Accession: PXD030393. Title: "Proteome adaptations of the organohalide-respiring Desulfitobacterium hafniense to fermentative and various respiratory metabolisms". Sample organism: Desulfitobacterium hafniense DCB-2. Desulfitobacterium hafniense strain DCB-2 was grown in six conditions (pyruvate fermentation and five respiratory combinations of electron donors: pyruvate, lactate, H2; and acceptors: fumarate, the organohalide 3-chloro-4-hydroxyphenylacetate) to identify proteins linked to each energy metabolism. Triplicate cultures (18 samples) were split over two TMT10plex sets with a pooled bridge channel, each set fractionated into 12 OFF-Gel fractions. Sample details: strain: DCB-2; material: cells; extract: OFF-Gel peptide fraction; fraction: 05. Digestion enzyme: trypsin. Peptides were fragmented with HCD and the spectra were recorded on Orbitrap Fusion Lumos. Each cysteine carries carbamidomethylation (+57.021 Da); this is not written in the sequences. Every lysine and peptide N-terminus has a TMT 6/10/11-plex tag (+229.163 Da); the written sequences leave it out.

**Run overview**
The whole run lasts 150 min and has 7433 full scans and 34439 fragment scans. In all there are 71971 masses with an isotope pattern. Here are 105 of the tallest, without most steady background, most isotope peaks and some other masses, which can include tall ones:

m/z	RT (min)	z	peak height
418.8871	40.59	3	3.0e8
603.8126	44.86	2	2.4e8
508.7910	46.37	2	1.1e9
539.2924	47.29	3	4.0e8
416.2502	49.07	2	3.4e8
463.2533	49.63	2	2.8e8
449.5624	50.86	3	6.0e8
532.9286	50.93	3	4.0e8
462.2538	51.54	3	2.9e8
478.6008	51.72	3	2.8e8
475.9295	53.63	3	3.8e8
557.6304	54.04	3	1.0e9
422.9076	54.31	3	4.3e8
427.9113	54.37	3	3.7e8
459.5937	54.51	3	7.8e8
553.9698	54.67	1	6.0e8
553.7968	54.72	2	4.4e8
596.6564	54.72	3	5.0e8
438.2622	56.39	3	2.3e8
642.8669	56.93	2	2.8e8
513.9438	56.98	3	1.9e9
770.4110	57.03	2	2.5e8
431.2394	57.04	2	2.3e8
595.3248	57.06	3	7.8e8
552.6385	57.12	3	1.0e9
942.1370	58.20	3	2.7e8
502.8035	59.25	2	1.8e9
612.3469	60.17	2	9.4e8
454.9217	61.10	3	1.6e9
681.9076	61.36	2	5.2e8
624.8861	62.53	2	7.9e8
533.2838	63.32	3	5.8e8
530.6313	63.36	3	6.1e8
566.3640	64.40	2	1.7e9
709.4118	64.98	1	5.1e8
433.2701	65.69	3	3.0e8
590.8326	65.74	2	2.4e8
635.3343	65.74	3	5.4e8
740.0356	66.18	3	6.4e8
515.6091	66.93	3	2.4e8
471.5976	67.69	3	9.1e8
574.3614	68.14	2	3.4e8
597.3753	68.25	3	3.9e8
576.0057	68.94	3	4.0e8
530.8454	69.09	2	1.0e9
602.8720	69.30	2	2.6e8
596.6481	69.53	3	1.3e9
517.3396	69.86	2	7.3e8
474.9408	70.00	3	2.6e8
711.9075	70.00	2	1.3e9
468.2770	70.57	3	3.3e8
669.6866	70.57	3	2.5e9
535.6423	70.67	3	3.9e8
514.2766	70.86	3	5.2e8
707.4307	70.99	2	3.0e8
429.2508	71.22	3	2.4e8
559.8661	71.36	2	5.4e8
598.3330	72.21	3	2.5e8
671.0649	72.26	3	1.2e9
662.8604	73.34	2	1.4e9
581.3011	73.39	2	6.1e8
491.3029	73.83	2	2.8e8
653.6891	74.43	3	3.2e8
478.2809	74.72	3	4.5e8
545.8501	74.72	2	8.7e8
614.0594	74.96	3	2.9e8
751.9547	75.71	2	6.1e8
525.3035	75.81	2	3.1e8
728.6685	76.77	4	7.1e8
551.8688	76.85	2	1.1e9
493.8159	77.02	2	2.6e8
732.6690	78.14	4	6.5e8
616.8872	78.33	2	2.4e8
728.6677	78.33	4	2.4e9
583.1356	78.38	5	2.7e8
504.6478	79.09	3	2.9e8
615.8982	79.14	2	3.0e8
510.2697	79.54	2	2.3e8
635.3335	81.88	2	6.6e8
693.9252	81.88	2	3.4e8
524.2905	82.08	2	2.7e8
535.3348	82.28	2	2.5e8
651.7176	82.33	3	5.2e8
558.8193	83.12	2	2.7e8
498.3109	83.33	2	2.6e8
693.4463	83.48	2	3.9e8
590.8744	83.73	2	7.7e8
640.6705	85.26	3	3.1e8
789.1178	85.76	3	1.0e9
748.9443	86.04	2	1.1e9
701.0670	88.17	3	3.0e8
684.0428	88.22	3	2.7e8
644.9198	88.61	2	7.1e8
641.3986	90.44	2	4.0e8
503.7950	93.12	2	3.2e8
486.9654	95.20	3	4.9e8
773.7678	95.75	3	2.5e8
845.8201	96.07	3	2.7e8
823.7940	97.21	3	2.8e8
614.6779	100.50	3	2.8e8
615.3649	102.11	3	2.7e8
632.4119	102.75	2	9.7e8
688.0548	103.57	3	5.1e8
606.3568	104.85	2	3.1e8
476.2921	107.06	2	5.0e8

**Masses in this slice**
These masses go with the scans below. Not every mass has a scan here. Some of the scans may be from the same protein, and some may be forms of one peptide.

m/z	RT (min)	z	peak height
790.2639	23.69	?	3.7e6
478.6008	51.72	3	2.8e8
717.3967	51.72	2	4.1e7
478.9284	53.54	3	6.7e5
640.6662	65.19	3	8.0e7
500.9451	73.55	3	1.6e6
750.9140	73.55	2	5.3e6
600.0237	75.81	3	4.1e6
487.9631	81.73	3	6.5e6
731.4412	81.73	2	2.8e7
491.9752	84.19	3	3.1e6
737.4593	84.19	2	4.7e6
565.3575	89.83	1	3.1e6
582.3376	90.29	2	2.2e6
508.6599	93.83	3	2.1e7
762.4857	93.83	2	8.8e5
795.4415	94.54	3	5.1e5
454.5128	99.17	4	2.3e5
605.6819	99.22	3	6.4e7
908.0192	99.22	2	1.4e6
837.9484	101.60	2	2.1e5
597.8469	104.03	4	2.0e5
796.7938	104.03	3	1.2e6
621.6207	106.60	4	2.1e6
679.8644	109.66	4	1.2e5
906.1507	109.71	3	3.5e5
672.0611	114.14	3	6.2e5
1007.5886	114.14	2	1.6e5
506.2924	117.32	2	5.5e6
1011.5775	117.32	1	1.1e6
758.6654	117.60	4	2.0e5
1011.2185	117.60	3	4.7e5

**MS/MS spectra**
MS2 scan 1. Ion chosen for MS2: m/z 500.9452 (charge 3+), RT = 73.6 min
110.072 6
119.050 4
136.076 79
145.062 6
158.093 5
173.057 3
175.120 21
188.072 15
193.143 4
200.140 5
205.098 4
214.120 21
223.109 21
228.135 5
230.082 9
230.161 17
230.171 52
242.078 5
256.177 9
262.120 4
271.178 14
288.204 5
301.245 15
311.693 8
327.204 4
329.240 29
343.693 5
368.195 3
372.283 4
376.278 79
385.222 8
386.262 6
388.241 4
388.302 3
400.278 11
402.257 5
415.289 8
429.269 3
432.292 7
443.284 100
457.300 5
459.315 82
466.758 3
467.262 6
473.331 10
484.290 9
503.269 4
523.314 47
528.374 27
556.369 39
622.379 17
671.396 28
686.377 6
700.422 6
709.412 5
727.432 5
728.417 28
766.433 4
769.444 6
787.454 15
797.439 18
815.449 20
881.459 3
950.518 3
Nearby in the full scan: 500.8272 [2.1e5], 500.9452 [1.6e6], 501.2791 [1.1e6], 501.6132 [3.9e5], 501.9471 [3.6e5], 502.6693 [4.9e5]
Annotated peaks: y1 (376.278), y2 (523.314), y3 (686.377), y3++ (343.693), b1 (329.240), b2 (443.284), b3 (556.369), b4 (671.396), b5 (728.417), b6 (815.449), y2-CH4SO (459.315), y3-CH4SO (622.379), y3-CH4SO++ (311.693), y4-CH4SO (709.412), y5-CH4SO (766.433), y6-CH4SO (881.459), b6-H2O (797.439), a1 (301.245), a2 (415.289), a3 (528.374), a5 (700.422), a6 (787.454), int. GS (145.062), int. N(deam)G (173.057), int. NI-CO (200.140), int. NI (228.135), imm Y (136.076), intact tag (230.171)
Best candidate: VNIN(deam)GSYM(ox)K
Estimated probability: 99%
From: IMP dehydrogenase (Dhaf_3214, B8G1I1)

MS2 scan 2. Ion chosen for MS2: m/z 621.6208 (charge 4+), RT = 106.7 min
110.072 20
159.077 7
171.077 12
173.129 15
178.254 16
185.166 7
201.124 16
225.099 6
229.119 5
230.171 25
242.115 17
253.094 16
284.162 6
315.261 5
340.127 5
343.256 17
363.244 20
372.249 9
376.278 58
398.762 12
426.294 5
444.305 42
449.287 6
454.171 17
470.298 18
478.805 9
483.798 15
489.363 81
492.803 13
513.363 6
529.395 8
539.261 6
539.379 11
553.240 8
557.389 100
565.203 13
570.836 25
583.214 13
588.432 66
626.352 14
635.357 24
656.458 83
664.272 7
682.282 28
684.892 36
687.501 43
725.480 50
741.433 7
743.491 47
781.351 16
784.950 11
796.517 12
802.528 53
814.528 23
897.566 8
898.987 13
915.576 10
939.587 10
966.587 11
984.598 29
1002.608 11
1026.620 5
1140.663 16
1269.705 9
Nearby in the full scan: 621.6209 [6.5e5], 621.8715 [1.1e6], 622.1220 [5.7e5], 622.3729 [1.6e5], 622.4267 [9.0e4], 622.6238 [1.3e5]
Annotated peaks: y1 (376.278), y2 (489.363), y3 (588.432), y4 (687.501), y5 (802.528), y6 (939.587), y6++ (470.298), y7 (1026.620), y9 (1140.663), y9++ (570.836), y10 (1269.705), y10++ (635.357), y11++ (684.892), y12++ (741.433), y13++ (784.950), b1 (343.256), b2 (444.305), b3 (557.389), b4 (656.458), b5 (743.491), b6 (814.528), b7 (915.576), b8 (1002.608), b16++ (898.987), y10-H2O++ (626.352), b2-H2O (426.294), b3-H2O (539.379), b5-H2O (725.480), b6-H2O (796.517), b7-H2O (897.566), b8-H2O (984.598), a1 (315.261), a3 (529.395), int. SA (159.077), int. SI-CO (173.129), int. SI (201.124), int. SH (225.099), int. VE (229.119), int. HD (253.094), int. SHD (340.127), imm H (110.072), intact tag (230.171)
Best candidate: ITLVSATSIVEGGSHDVVLK
Estimated probability: 99%
From: IMP dehydrogenase (Dhaf_3214, B8G1I1)

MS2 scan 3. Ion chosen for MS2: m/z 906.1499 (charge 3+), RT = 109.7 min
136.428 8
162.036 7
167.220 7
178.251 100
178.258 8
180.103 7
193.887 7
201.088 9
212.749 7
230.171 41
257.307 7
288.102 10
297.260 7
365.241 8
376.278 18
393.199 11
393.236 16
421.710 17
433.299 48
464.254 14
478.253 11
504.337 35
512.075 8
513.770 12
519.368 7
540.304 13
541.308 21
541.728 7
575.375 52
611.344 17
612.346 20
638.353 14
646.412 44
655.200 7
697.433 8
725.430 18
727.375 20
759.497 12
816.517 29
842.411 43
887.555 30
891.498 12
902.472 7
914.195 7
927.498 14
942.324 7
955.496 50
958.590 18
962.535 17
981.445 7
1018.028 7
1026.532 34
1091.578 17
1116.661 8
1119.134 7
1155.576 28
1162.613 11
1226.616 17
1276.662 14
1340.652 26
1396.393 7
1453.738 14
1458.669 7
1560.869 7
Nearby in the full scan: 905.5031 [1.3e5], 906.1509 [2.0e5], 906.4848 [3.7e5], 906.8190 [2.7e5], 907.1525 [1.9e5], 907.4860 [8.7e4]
Annotated peaks: y1 (376.278), y2 (433.299), y3 (504.337), y4 (575.375), y5 (646.412), y6 (759.497), y7 (816.517), y8 (887.555), y9 (958.590), y11 (1116.661), b3 (638.353), b5 (842.411), b6 (955.496), b7 (1026.532), b8 (1155.576), b9 (1226.616), b10 (1340.652), b11 (1453.738), b6-CH4SO (891.498), b7-CH4SO (962.535), b8-CH4SO (1091.578), b9-CH4SO (1162.613), b10-CH4SO (1276.662), a6 (927.498), int. AE (201.088), intact tag (230.171)
Best candidate: FFNM(ox)GIAEANLM(ox)GTAAGLAAAGK
Estimated probability: 99%
From: Transketolase central region (Dhaf_4744, B8FYY7)

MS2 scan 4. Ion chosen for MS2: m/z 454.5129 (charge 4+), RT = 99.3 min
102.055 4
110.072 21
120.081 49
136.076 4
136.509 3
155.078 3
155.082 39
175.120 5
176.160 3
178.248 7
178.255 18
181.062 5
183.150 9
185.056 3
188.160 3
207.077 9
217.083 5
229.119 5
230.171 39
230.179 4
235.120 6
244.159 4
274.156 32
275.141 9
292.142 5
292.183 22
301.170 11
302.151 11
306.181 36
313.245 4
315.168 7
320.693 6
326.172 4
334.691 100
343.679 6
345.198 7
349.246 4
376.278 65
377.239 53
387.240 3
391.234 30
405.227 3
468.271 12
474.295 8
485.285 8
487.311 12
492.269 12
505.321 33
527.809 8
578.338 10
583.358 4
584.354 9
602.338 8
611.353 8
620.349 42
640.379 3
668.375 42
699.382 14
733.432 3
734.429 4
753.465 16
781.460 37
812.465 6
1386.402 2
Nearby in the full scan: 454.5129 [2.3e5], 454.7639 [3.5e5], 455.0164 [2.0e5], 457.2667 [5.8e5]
Annotated peaks: y1 (376.278), y2 (505.321), y3 (620.349), y4 (733.432), b1 (377.239), b2 (474.295), b3 (611.353), b3++ (306.181), b4 (668.375), b4++ (334.691), b5 (781.460), b5++ (391.234), b7++ (468.271), y2-H2O (487.311), y2-H2O++ (244.159), y3-H2O (602.338), a1 (349.246), a3 (583.358), a4 (640.379), a5 (753.465), int. PG (155.082), int. LD (229.119), int. PH (235.120), int. PHG (292.142), int. PGF (302.151), int. PHGI (405.227), imm E (102.055), imm H (110.072), imm F (120.081), intact tag (230.171)
Best candidate: FPHGIPGFLDEK
Estimated probability: 99%
From: Flagellar assembly factor FliW (fliW, B8FTV7)

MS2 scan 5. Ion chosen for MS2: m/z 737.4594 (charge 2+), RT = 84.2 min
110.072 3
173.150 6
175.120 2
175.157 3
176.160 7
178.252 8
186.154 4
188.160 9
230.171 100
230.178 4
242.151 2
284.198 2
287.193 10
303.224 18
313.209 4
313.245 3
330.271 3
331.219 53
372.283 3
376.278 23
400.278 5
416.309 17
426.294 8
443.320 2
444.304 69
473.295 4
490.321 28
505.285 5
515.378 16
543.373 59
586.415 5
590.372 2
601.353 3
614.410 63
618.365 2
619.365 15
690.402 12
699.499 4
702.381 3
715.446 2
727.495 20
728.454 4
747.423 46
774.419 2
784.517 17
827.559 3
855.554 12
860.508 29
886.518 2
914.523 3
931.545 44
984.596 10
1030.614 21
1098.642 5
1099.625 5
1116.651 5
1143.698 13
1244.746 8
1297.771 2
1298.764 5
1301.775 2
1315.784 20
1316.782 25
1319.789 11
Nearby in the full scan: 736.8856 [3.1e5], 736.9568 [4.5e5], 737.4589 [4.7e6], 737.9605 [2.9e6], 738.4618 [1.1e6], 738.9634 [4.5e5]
Annotated peaks: y1 (376.278), y2 (490.321), y3 (619.365), y4 (690.402), y5 (747.423), y6 (860.508), y7 (931.545), y8 (1030.614), y9 (1143.698), b1 (331.219), b2 (444.304), b3 (543.373), b4 (614.410), b5 (727.495), b6 (784.517), b7 (855.554), b8 (984.596), b9 (1098.642), y2-NH3 (473.295), y3-H2O (601.353), y7-NH3 (914.523), b2-H2O (426.294), a1 (303.224), a2 (416.309), a3 (515.378), a4 (586.415), a5 (699.499), a7 (827.559), p-H2O++ (728.454), int. ALG (242.151), int. LVA (284.198), intact tag (230.171)
Best candidate: TLVALGAENK
Estimated probability: 99%
From: Transketolase central region (Dhaf_4744, B8FYY7)

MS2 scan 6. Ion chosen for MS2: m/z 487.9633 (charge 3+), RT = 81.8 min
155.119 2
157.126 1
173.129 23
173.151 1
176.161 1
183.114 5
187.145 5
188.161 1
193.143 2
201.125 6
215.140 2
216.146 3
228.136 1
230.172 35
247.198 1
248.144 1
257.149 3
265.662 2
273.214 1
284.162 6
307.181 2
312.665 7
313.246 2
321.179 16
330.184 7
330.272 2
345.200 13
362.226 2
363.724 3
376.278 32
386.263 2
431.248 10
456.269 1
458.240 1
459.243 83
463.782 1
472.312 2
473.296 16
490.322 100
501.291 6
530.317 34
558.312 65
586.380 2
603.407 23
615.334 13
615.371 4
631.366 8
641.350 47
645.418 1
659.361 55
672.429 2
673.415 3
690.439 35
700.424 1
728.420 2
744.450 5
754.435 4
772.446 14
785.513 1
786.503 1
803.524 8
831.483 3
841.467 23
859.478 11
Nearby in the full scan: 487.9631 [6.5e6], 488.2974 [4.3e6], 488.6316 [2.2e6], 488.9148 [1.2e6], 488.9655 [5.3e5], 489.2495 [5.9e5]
Annotated peaks: y1 (376.278), y2 (490.322), y3 (603.407), y4 (690.439), y5 (803.524), b1 (345.200), b2 (459.243), b3 (558.312), b4 (659.361), b5 (772.446), b6 (859.478), y2-H2O (472.312), y2-NH3 (473.296), y3-NH3 (586.380), y4-H2O (672.429), y4-NH3 (673.415), y5-H2O (785.513), y5-NH3 (786.503), b4-H2O (641.350), b5-H2O (754.435), b6-H2O (841.467), a2 (431.248), a3 (530.317), a4 (631.366), a5 (744.450), a6 (831.483), int. VT-CO (173.129), int. VT-H2O (183.114), int. TL-CO (187.145), int. VT (201.125), int. TL (215.140), int. LN (228.136), intact tag (230.172)
Best candidate: DNVTLSLNK
Estimated probability: 99%
From: IMP dehydrogenase (Dhaf_3214, B8G1I1)

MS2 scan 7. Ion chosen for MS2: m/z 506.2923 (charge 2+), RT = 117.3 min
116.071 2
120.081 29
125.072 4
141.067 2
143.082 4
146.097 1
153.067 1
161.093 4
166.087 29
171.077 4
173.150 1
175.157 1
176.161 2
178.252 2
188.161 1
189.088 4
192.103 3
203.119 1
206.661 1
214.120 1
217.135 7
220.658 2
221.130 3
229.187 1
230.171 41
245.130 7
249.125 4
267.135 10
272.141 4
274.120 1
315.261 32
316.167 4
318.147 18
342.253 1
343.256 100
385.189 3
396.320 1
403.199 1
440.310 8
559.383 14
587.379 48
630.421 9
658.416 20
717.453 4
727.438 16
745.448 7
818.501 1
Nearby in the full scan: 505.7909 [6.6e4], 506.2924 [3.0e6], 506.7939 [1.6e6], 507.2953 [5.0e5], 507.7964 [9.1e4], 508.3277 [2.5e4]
Annotated peaks: y1 (166.087), y2 (267.135), b1 (343.256), b2 (440.310), b3 (587.379), b4 (658.416), b5 (745.448), y2-H2O (249.125), b5-H2O (727.438), a1 (315.261), a3 (559.383), a4 (630.421), a5 (717.453), int. ST-CO (161.093), int. ST-H2O (171.077), int. ST (189.088), int. PF-CO (217.135), int. PF (245.130), int. PFA (316.167), int. PFAS (403.199), imm F (120.081), intact tag (230.171)
Best candidate: IPFASTF
Estimated probability: 99%
From: Transketolase central region (Dhaf_4744, B8FYY7)

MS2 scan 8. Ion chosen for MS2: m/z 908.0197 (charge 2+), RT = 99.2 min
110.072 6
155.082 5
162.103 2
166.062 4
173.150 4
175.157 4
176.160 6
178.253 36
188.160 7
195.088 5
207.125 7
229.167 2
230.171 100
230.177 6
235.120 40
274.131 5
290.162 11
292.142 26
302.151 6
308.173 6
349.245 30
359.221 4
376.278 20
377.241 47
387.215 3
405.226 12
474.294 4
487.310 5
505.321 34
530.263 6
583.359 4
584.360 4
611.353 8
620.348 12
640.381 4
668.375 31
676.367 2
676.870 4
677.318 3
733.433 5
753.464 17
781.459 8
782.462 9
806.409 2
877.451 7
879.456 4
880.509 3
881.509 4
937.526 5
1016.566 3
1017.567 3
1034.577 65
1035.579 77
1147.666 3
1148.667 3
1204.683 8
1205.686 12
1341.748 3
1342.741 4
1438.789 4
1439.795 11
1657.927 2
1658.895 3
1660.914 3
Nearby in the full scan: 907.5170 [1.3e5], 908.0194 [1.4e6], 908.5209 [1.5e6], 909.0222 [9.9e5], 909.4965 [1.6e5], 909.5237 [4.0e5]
Same neutral mass as scan 4, at another charge and at about the same time. Shared peaks include that scan's b2, b3, b4, b5, y1, y2, y3 and y4.
Annotated peaks: y1 (376.278), y2 (505.321), y3 (620.348), y4 (733.433), y5 (880.509), y6 (937.526), y7 (1034.577), y8 (1147.666), y9 (1204.683), y10 (1341.748), y11 (1438.789), b1 (377.241), b2 (474.294), b3 (611.353), b4 (668.375), b5 (781.459), y2-H2O (487.310), y7-H2O (1016.566), a1 (349.245), a3 (583.359), a4 (640.381), a5 (753.464), int. PHG (292.142), int. PGF (302.151), int. HGI (308.173), int. PHGI (405.226), int. PGFLD (530.263), imm H (110.072), intact tag (230.171), y7-H2O isotope (1017.567), y7 isotope (1035.579), y8 isotope (1148.667), y10 isotope (1342.741)
Best candidate: FPHGIPGFLDEK
Estimated probability: 99%
From: Flagellar assembly factor FliW (fliW, B8FTV7)

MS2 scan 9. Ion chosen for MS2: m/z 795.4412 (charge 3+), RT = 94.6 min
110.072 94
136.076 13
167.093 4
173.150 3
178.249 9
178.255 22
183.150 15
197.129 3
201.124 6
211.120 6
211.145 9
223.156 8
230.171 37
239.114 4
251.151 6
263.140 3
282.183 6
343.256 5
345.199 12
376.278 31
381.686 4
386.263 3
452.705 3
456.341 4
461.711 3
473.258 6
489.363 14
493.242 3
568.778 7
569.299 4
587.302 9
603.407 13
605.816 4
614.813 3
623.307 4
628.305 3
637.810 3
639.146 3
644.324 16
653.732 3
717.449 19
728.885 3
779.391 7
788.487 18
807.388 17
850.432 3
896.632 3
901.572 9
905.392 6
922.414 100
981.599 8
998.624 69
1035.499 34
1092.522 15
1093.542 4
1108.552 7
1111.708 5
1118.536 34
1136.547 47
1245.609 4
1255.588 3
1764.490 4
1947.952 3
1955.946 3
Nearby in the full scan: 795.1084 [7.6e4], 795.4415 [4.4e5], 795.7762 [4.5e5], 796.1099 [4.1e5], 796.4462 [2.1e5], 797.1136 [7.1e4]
Annotated peaks: y1 (376.278), y2 (489.363), y3 (603.407), y4 (717.449), y5 (788.487), y6 (901.572), y7 (998.624), y8 (1111.708), b1 (345.199), b2 (473.258), b3 (587.302), b4 (644.324), b5 (807.388), b6 (922.414), b7 (1035.499), b8 (1136.547), y7-NH3 (981.599), b6-NH3 (905.392), b8-H2O (1118.536), b9-H2O (1255.588), b9-H2O++ (628.305), a5 (779.391), a8 (1108.552), int. LP-CO (183.150), int. TH-CO (211.120), int. LP (211.145), int. HL-CO (223.156), int. TH (239.114), int. HL (251.151), int. PLA (282.183), imm H (110.072), imm Y (136.076), intact tag (230.171)
Best candidate: DQNGYDITHLPLANNLK
Estimated probability: 99%
From: Ig domain protein group 2 domain protein (Dhaf_4728, B8FYX1)

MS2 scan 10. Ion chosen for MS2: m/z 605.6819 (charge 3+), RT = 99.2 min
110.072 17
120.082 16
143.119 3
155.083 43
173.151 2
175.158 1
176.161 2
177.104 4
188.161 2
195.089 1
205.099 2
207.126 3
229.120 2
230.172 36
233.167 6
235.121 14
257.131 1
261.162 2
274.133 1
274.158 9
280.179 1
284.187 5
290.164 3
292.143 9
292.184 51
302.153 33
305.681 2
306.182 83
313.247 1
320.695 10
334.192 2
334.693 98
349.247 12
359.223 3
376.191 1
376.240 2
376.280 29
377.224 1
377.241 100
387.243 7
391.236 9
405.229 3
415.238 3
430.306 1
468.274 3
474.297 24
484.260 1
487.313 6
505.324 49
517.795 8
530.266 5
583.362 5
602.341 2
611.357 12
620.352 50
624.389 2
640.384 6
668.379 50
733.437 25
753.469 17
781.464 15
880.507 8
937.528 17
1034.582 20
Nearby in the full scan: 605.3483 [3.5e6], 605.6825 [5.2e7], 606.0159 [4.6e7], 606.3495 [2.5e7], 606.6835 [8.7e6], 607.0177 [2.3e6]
The same neutral mass as scan 8, at another charge and at about the same time. Shared peaks include scan 8's b5, y1, y2, y3, y4, y5, y6 and y7.
Annotated peaks: y1 (376.280), y2 (505.324), y3 (620.352), y4 (733.437), y5 (880.507), y6 (937.528), y7 (1034.582), y7++ (517.795), b1 (377.241), b2 (474.297), b3 (611.357), b3++ (306.182), b4 (668.379), b4++ (334.693), b5 (781.464), b5++ (391.236), b7++ (468.274), y2-H2O (487.313), y3-H2O (602.341), a1 (349.247), a3 (583.362), a4 (640.384), a5 (753.469), int. PG (155.083), int. GF-CO (177.104), int. HG (195.089), int. GF (205.099), int. PH-CO (207.126), int. LD (229.120), int. FL-CO (233.167), int. PH (235.121), int. FL (261.162), int. PHG (292.143), int. PGF (302.153), int. FLD (376.191), int. PHGI (405.229), int. IPGF (415.238), int. PGFLD (530.266), imm H (110.072), imm F (120.082), intact tag (230.172)
Best candidate: FPHGIPGFLDEK
Estimated probability: 99%
From: Flagellar assembly factor FliW (fliW, B8FTV7)

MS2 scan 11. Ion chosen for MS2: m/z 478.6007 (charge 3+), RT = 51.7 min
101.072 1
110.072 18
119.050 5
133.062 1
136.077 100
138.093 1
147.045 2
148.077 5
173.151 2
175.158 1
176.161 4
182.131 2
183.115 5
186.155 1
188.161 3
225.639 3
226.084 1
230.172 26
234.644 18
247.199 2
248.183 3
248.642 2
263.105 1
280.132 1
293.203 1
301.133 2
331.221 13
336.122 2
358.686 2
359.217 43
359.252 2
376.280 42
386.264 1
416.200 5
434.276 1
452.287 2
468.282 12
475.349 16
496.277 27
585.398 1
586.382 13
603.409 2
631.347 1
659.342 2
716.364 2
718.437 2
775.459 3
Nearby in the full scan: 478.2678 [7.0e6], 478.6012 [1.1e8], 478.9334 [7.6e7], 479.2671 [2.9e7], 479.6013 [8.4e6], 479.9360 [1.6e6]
Annotated peaks: y1 (376.280), y2 (475.349), y3 (603.409), y4 (718.437), y5 (775.459), b1 (359.217), b2 (496.277), b2++ (248.642), b3 (659.342), b4 (716.364), b4++ (358.686), b5++ (416.200), y1-NH3 (359.252), y3-H2O (585.398), y3-NH3 (586.382), a1 (331.221), a2 (468.282), a3 (631.347), int. HY (301.133), int. YGD (336.122), imm Q (101.072), imm H (110.072), imm Y (136.077), intact tag (230.172)
Best candidate: EHYGDQVK
Estimated probability: 99%
From: IMP dehydrogenase (Dhaf_3214, B8G1I1)

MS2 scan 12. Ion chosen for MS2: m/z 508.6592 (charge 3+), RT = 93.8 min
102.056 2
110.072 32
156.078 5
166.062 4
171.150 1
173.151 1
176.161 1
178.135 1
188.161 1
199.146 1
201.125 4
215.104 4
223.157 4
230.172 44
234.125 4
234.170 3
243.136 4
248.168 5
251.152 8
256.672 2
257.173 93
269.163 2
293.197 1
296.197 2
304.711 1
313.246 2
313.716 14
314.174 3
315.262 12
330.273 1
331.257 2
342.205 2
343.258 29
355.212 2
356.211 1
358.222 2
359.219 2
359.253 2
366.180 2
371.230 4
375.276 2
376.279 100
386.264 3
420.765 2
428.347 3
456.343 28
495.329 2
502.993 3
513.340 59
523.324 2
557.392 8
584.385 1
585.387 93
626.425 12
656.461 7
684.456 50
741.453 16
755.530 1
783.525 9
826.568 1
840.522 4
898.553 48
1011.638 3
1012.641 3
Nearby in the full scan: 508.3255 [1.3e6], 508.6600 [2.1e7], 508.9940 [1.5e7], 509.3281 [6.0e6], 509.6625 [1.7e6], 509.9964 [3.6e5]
Annotated peaks: y1 (376.279), y2 (513.340), y2++ (257.173), y3 (626.425), y3++ (313.716), y4 (741.453), y4++ (371.230), y5 (840.522), y5++ (420.765), b1 (343.258), b2 (456.343), b3 (585.387), b4 (684.456), b5 (783.525), b6 (898.553), b7 (1011.638), y1-NH3 (359.253), y2-H2O (495.329), a1 (315.262), a2 (428.347), a3 (557.392), a4 (656.461), a5 (755.530), int. VV-CO (171.150), int. VV (199.146), int. VD (215.104), int. LH-CO (223.157), int. IE (243.136), int. LH (251.152), int. VVD (314.174), int. IEV (342.205), int. DLH (366.180), imm E (102.056), imm H (110.072), intact tag (230.172), b7 isotope (1012.641)
Best candidate: IIEVVDLHK
Estimated probability: 99%
From: ABC transporter related (Dhaf_3238, B8G1K4)

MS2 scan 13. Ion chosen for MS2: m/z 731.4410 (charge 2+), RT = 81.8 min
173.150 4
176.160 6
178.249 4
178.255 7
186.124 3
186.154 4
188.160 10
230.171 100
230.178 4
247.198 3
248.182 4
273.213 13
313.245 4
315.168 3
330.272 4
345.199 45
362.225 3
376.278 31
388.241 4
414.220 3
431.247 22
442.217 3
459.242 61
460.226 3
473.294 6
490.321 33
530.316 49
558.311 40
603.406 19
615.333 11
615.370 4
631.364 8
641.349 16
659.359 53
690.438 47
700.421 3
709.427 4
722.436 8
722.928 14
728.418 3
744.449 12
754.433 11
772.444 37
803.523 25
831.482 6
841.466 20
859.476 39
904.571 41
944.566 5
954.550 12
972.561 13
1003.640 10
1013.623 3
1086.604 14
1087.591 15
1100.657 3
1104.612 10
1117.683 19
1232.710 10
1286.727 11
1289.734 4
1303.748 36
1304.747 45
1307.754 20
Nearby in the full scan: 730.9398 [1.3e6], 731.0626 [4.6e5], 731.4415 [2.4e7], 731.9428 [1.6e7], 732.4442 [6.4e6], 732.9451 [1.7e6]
Same neutral mass as scan 6, at another charge and at about the same time. Shared peaks include that scan's b4, b5, b6, y1, y2, y3, y4 and y5.
Annotated peaks: y1 (376.278), y2 (490.321), y3 (603.406), y4 (690.438), y5 (803.523), y6 (904.571), y7 (1003.640), y8 (1117.683), b1 (345.199), b2 (459.242), b3 (558.311), b4 (659.359), b5 (772.444), b6 (859.476), b7 (972.561), b8 (1086.604), y2-NH3 (473.294), y8-NH3 (1100.657), b2-NH3 (442.217), b4-H2O (641.349), b5-H2O (754.433), b6-H2O (841.466), b7-H2O (954.550), a2 (431.247), a3 (530.316), a4 (631.364), a5 (744.449), a6 (831.482), a7 (944.566), p-H2O++ (722.436), p-NH3++ (722.928), int. NVT (315.168), intact tag (230.171)
Best candidate: DNVTLSLNK
Estimated probability: 99%
From: IMP dehydrogenase (Dhaf_3214, B8G1I1)

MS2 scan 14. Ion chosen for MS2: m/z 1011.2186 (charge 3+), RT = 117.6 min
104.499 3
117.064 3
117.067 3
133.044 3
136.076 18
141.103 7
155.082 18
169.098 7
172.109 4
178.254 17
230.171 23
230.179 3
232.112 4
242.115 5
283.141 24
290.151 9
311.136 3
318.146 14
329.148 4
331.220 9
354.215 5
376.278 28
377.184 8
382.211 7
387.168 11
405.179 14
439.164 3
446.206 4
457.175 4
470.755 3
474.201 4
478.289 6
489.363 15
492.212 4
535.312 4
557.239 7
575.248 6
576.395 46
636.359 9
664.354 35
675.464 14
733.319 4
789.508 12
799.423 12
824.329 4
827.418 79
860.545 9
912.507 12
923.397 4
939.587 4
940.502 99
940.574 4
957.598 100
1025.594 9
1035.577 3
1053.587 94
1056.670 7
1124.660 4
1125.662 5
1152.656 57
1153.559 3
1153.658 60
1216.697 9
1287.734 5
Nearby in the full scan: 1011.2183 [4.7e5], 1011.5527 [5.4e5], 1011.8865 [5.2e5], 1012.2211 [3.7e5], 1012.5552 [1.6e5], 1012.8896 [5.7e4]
Annotated peaks: y1 (376.278), y2 (489.363), y3 (576.395), y4 (675.464), y5 (789.508), y6 (860.545), y7 (957.598), y8 (1056.670), y9 (1216.697), y10 (1287.734), b1 (331.220), b2 (478.289), b3 (535.312), b4 (664.354), b5 (827.418), b6 (940.502), b7 (1053.587), b8 (1152.656), y7-H2O (939.587), y7-NH3 (940.574), b7-H2O (1035.577), a4 (636.359), a5 (799.423), a6 (912.507), a7 (1025.594), a8 (1124.660), int. PA-CO (141.103), int. PG (155.082), int. PA (169.098), int. PAN (283.141), int. PGY (318.146), int. VPAN (382.211), int. PGYS (405.179), int. PGYSS (492.212), imm C(cam) (133.044), imm Y (136.076), intact tag (230.171), a8 isotope (1125.662), b8 isotope (1153.658)
Best candidate: TFGEYLLVPGYSSTACVPANVSLK
Estimated probability: 99%
From: IMP dehydrogenase (Dhaf_3214, B8G1I1)

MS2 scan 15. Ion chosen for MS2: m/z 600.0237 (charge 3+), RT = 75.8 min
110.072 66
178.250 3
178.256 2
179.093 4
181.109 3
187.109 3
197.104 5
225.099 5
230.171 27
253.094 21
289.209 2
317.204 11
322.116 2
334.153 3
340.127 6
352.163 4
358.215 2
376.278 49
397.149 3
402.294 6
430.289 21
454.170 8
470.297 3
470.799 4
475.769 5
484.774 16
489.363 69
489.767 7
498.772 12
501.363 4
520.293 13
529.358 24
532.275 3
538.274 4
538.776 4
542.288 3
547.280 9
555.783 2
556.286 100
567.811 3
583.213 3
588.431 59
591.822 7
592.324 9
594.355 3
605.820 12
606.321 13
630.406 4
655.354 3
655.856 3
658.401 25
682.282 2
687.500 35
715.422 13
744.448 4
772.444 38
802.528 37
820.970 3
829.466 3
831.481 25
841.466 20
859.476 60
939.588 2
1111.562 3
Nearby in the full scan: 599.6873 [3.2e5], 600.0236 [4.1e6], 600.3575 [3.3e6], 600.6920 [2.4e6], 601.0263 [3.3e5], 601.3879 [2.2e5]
Against scan 2, the neutral mass is about 685.40 Da lighter. The peaks in common include that scan's y1, y2, y3, y4, y5, y6 and y6++. Shifted by that mass, divided by the ion's charge: that scan's b8 to 317.204 (b1 here), b16++ to 556.286 (b9++ here).
Annotated peaks: y1 (376.278), y2 (489.363), y3 (588.431), y4 (687.500), y5 (802.528), y6 (939.588), y6++ (470.297), b1 (317.204), b2 (430.289), b3 (529.358), b4 (658.401), b5 (715.422), b6 (772.444), b7 (859.476), b8++ (498.772), b9 (1111.562), b9++ (556.286), b10++ (605.820), b11++ (655.354), b7-H2O (841.466), b8-H2O++ (489.767), b9-H2O++ (547.280), a1 (289.209), a2 (402.294), a3 (501.363), a4 (630.406), a6 (744.448), a7 (831.481), int. SH-CO (197.104), int. SH (225.099), int. HD (253.094), int. SHD-H2O (322.116), int. SHD (340.127), int. HDV (352.163), int. GSHD (397.149), imm H (110.072), intact tag (230.171), b10++ isotope (606.321), b11++ isotope (655.856)
Best candidate: SIVEGGSHDVVLK
Estimated probability: 99%
From: IMP dehydrogenase (Dhaf_3214, B8G1I1)

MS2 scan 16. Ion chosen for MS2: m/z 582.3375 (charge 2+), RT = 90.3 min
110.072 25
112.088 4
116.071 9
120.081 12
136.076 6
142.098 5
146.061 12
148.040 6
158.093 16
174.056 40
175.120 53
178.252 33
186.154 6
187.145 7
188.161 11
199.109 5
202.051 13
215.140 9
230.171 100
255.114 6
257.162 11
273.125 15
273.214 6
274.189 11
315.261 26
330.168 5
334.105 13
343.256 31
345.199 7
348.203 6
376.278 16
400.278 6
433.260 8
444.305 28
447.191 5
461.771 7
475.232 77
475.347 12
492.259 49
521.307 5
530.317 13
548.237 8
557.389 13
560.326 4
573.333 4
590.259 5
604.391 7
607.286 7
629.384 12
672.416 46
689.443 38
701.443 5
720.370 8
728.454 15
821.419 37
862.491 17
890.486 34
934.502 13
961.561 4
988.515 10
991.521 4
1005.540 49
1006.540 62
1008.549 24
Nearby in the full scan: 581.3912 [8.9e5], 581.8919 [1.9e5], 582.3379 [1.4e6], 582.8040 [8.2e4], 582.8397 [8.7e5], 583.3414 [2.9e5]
Annotated peaks: y1 (175.120), y2 (274.189), y3 (492.259), y4 (607.286), y5 (720.370), y6 (821.419), b1 (343.256), b2 (444.305), b3 (557.389), b4 (672.416), b5 (890.486), y1-NH3 (158.093), y2-NH3 (257.162), y3-NH3 (475.232), y4-NH3 (590.259), a1 (315.261), a5 (862.491), p-H2O++ (573.333), int. TID (330.168), int. IDW(diox) (447.191), int. TIDW(diox) (548.237), imm R-NH3 (112.088), intact tag (230.171)
Best candidate: ITIDW(diox)VR
Estimated probability: 90%
From: IMP dehydrogenase (Dhaf_3214, B8G1I1)

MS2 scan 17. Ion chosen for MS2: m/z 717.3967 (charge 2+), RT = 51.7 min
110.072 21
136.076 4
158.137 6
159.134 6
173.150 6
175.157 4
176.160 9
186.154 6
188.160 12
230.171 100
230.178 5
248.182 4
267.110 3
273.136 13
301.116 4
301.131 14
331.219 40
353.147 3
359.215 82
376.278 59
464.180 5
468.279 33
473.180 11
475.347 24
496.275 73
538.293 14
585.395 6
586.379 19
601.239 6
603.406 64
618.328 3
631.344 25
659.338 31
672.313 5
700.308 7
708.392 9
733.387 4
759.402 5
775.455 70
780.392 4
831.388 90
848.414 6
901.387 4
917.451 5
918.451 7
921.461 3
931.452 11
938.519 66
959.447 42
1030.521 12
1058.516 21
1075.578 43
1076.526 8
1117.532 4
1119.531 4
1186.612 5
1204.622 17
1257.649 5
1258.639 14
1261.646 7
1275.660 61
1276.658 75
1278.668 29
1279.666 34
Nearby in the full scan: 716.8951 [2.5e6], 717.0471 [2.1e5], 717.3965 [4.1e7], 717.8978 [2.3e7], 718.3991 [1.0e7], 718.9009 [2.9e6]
Same neutral mass as scan 11, at another charge and at about the same time. Shared peaks include scan 11's b1, b2, b3, y1, y2, y3 and y5.
Annotated peaks: y1 (376.278), y2 (475.347), y3 (603.406), y5 (775.455), y6 (938.519), y7 (1075.578), y7++ (538.293), b1 (359.215), b2 (496.275), b3 (659.338), b5 (831.388), b6 (959.447), b7 (1058.516), y3-H2O (585.395), y3-NH3 (586.379), a1 (331.219), a2 (468.279), a3 (631.344), a6 (931.452), a7 (1030.521), p-H2O++ (708.392), int. HY-CO (273.136), int. GDQ (301.116), int. HY (301.131), int. YGDQ (464.180), int. HYGD (473.180), imm H (110.072), imm Y (136.076), intact tag (230.171)
Best candidate: EHYGDQVK
Estimated probability: 99%
From: IMP dehydrogenase (Dhaf_3214, B8G1I1)

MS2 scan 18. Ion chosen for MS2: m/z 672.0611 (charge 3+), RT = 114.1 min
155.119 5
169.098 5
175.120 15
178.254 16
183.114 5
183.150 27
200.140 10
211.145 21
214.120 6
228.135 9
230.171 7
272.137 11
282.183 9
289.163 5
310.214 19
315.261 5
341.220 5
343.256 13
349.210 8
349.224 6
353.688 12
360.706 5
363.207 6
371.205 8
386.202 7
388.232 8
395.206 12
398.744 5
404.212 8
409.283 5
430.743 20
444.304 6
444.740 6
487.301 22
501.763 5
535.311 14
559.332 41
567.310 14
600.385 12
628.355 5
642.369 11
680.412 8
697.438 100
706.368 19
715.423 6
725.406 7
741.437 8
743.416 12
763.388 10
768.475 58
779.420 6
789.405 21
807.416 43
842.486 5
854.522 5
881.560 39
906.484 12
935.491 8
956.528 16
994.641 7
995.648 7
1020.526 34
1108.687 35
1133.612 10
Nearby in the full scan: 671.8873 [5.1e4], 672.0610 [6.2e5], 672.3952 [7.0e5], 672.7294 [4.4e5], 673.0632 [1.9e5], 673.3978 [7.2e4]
Annotated peaks: y1 (175.120), y2 (289.163), y3 (388.232), y4 (487.301), y5 (600.385), y6 (697.438), y6++ (349.224), y7 (768.475), y8 (881.560), y9 (994.641), y10 (1108.687), b1 (343.256), b2 (444.304), b3 (559.332), b4 (706.368), b5 (807.416), b6 (906.484), b7 (1020.526), b8 (1133.612), y2-NH3 (272.137), y3-NH3 (371.205), y6-NH3 (680.412), b4-CH4SO (642.369), b5-CH4SO (743.416), b5-H2O (789.405), b6-CH4SO (842.486), b7-CH4SO (956.528), a1 (315.261), a5 (779.420), int. AP (169.098), int. PI-CO (183.150), int. NL-CO (200.140), int. PI (211.145), int. VN (214.120), int. NL (228.135), int. LAP (282.183), int. PIV (310.214), int. NLL (341.220), int. PIVV (409.283), intact tag (230.171), y9 isotope (995.648)
Best candidate: ITDM(ox)TVNLLAPIVVNR
Estimated probability: 99%
From: Flagellar assembly factor FliW (fliW, B8FTV7)

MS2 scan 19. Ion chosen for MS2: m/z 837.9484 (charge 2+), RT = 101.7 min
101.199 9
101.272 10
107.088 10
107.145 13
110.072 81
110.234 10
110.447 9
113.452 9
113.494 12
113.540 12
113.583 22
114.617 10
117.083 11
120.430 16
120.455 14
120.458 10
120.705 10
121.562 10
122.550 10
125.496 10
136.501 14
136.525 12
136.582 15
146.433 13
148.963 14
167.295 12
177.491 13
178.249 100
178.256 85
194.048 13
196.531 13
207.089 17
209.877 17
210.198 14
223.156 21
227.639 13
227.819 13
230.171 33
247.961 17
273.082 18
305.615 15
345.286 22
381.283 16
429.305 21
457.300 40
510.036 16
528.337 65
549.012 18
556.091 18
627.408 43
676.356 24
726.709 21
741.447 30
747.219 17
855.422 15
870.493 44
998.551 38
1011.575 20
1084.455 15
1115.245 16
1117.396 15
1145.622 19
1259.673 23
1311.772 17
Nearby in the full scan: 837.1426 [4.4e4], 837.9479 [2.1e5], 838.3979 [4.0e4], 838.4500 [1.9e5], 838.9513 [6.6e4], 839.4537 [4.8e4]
Annotated peaks: b2 (457.300), b3 (528.337), b4 (627.408), b5 (741.447), b6 (870.493), b7 (998.551), b8 (1145.622), b9 (1259.673), a2 (429.305), imm H (110.072), intact tag (230.171)
Best candidate: NIAVNEQFNHLF
Estimated probability: 99%
From: Ig domain protein group 2 domain protein (Dhaf_4728, B8FYX1)

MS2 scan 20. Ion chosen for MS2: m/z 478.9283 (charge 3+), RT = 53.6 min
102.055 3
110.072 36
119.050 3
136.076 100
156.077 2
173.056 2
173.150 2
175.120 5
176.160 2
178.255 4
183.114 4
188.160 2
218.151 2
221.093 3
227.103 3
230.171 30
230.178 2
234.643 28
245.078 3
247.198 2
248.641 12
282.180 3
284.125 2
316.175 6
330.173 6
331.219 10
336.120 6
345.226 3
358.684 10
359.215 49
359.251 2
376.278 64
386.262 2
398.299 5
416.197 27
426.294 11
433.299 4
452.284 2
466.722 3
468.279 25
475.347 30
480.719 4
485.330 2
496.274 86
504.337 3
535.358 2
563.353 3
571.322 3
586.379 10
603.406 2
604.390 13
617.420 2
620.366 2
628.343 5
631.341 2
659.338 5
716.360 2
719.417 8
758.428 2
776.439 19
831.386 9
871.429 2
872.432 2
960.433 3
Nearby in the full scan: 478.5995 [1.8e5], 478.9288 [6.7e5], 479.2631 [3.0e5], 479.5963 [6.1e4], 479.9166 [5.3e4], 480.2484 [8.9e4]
Against scan 11, this peptide measures about 0.98 Da heavier. Shared peaks include scan 11's b2, b2++, b3, b4, b4++, b5++, y1 and y2. Shifted by that mass: that scan's y3 to 604.390, y4 to 719.417, y5 to 776.439.
Annotated peaks: y1 (376.278), y2 (475.347), y3 (604.390), y4 (719.417), y5 (776.439), b1 (359.215), b2 (496.274), b2++ (248.641), b3 (659.338), b3++ (330.173), b4 (716.360), b4++ (358.684), b5 (831.386), b5++ (416.197), b6 (960.433), b6++ (480.719), y1-NH3 (359.251), y3-H2O (586.379), y5-H2O (758.428), a1 (331.219), a2 (468.279), a3 (631.341), int. GD (173.056), int. YG (221.093), int. DQ(deam) (245.078), int. YGD (336.120), imm E (102.055), imm H (110.072), imm Y (136.076), intact tag (230.171)
Best candidate: EHYGDQ(deam)VK
Estimated probability: 99%
From: IMP dehydrogenase (Dhaf_3214, B8G1I1)

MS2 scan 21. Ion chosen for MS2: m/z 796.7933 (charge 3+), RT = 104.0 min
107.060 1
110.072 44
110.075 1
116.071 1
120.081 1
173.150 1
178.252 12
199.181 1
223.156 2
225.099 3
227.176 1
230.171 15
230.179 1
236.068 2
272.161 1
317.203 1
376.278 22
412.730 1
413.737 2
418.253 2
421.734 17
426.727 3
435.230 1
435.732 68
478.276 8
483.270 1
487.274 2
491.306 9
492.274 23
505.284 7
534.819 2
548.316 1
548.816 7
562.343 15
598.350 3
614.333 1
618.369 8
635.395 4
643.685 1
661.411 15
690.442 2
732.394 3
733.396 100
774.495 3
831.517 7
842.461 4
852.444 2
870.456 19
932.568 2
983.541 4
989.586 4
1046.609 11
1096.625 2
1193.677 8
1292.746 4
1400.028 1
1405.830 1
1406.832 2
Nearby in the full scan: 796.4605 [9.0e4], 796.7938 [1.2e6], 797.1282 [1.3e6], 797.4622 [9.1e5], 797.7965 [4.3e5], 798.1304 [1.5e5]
Annotated peaks: y1 (376.278), y2 (491.306), y3 (562.343), y4 (661.411), y5 (774.495), y6 (831.517), y7 (932.568), y8 (989.586), y9 (1046.609), y10 (1193.677), y11 (1292.746), y12 (1405.830), b1 (317.203), b2 (418.253), b3 (505.284), b4 (618.369), b5 (733.396), b6 (870.456), b6++ (435.732), b7 (983.541), b7++ (492.274), b8 (1096.625), b8++ (548.816), b9++ (598.350), b3-H2O (487.274), b6-H2O (852.444), b6-H2O++ (426.727), b7-H2O++ (483.270), a6 (842.461), int. II-CO (199.181), int. II (227.176), int. TGI (272.161), imm H (110.072), imm F (120.081), intact tag (230.171), y12 isotope (1406.832)
Best candidate: STSLDHIIVFGGTGIVADK
Estimated probability: 99%
From: Ig domain protein group 2 domain protein (Dhaf_4728, B8FYX1)

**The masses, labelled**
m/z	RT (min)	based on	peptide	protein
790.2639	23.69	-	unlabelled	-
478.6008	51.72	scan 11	EHYGDQVK	IMP dehydrogenase (B8G1I1)
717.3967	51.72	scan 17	EHYGDQVK	IMP dehydrogenase (B8G1I1)
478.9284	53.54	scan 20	EHYGDQ(deam)VK	IMP dehydrogenase (B8G1I1)
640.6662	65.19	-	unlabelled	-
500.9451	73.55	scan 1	VNIN(deam)GSYM(ox)K	IMP dehydrogenase (B8G1I1)
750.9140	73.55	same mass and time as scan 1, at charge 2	VNIN(deam)GSYM(ox)K	IMP dehydrogenase (B8G1I1)
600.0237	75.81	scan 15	SIVEGGSHDVVLK	IMP dehydrogenase (B8G1I1)
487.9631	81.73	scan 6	DNVTLSLNK	IMP dehydrogenase (B8G1I1)
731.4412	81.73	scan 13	DNVTLSLNK	IMP dehydrogenase (B8G1I1)
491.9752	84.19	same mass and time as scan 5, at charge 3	TLVALGAENK	Transketolase central region (B8FYY7)
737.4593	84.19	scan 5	TLVALGAENK	Transketolase central region (B8FYY7)
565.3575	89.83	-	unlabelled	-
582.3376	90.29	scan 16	ITIDW(diox)VR	IMP dehydrogenase (B8G1I1)
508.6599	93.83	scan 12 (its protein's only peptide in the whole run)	IIEVVDLHK	ABC transporter related (B8G1K4) (rests on one peptide)
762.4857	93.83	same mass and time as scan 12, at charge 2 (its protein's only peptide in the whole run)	IIEVVDLHK	ABC transporter related (B8G1K4) (rests on one peptide)
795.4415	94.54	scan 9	DQNGYDITHLPLANNLK	Ig domain protein group 2 domain protein (B8FYX1)
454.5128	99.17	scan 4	FPHGIPGFLDEK	fliW
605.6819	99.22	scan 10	FPHGIPGFLDEK	fliW
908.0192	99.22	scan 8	FPHGIPGFLDEK	fliW
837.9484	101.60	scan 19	NIAVNEQFNHLF	Ig domain protein group 2 domain protein (B8FYX1)
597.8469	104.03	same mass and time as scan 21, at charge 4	STSLDHIIVFGGTGIVADK	Ig domain protein group 2 domain protein (B8FYX1)
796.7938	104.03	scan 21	STSLDHIIVFGGTGIVADK	Ig domain protein group 2 domain protein (B8FYX1)
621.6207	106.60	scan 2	ITLVSATSIVEGGSHDVVLK	IMP dehydrogenase (B8G1I1)
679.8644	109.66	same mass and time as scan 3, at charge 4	FFNM(ox)GIAEANLM(ox)GTAAGLAAAGK	Transketolase central region (B8FYY7)
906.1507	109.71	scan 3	FFNM(ox)GIAEANLM(ox)GTAAGLAAAGK	Transketolase central region (B8FYY7)
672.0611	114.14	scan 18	ITDM(ox)TVNLLAPIVVNR	fliW
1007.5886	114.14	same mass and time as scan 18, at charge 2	ITDM(ox)TVNLLAPIVVNR	fliW
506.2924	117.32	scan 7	IPFASTF	Transketolase central region (B8FYY7)
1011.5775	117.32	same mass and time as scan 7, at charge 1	IPFASTF	Transketolase central region (B8FYY7)
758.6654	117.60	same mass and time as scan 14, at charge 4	TFGEYLLVPGYSSTACVPANVSLK	IMP dehydrogenase (B8G1I1)
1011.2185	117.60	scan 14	TFGEYLLVPGYSSTACVPANVSLK	IMP dehydrogenase (B8G1I1)

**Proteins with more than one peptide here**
- Scans 1, 2, 6, 11, 13, 14, 15, 16, 17 and 20: 7 peptides of IMP dehydrogenase (Dhaf_3214, B8G1I1). These scans cover residues 11-34, 272-286, 395-403, 445-453 and 475-494 of its 503 residues.
- Scans 3, 5 and 7: 3 peptides of Transketolase central region (Dhaf_4744, B8FYY7). These scans cover residues 13-22 and 48-77 of its 311 residues.
- Scans 4, 8, 10 and 18: 2 peptides of Flagellar assembly factor FliW (fliW, B8FTV7). These scans cover residues 21-32 and 102-117 of its 152 residues.
- Scans 9, 19 and 21: 3 peptides of Ig domain protein group 2 domain protein (Dhaf_4728, B8FYX1). These scans cover residues 240-251, 300-318 and 571-587 of its 640 residues.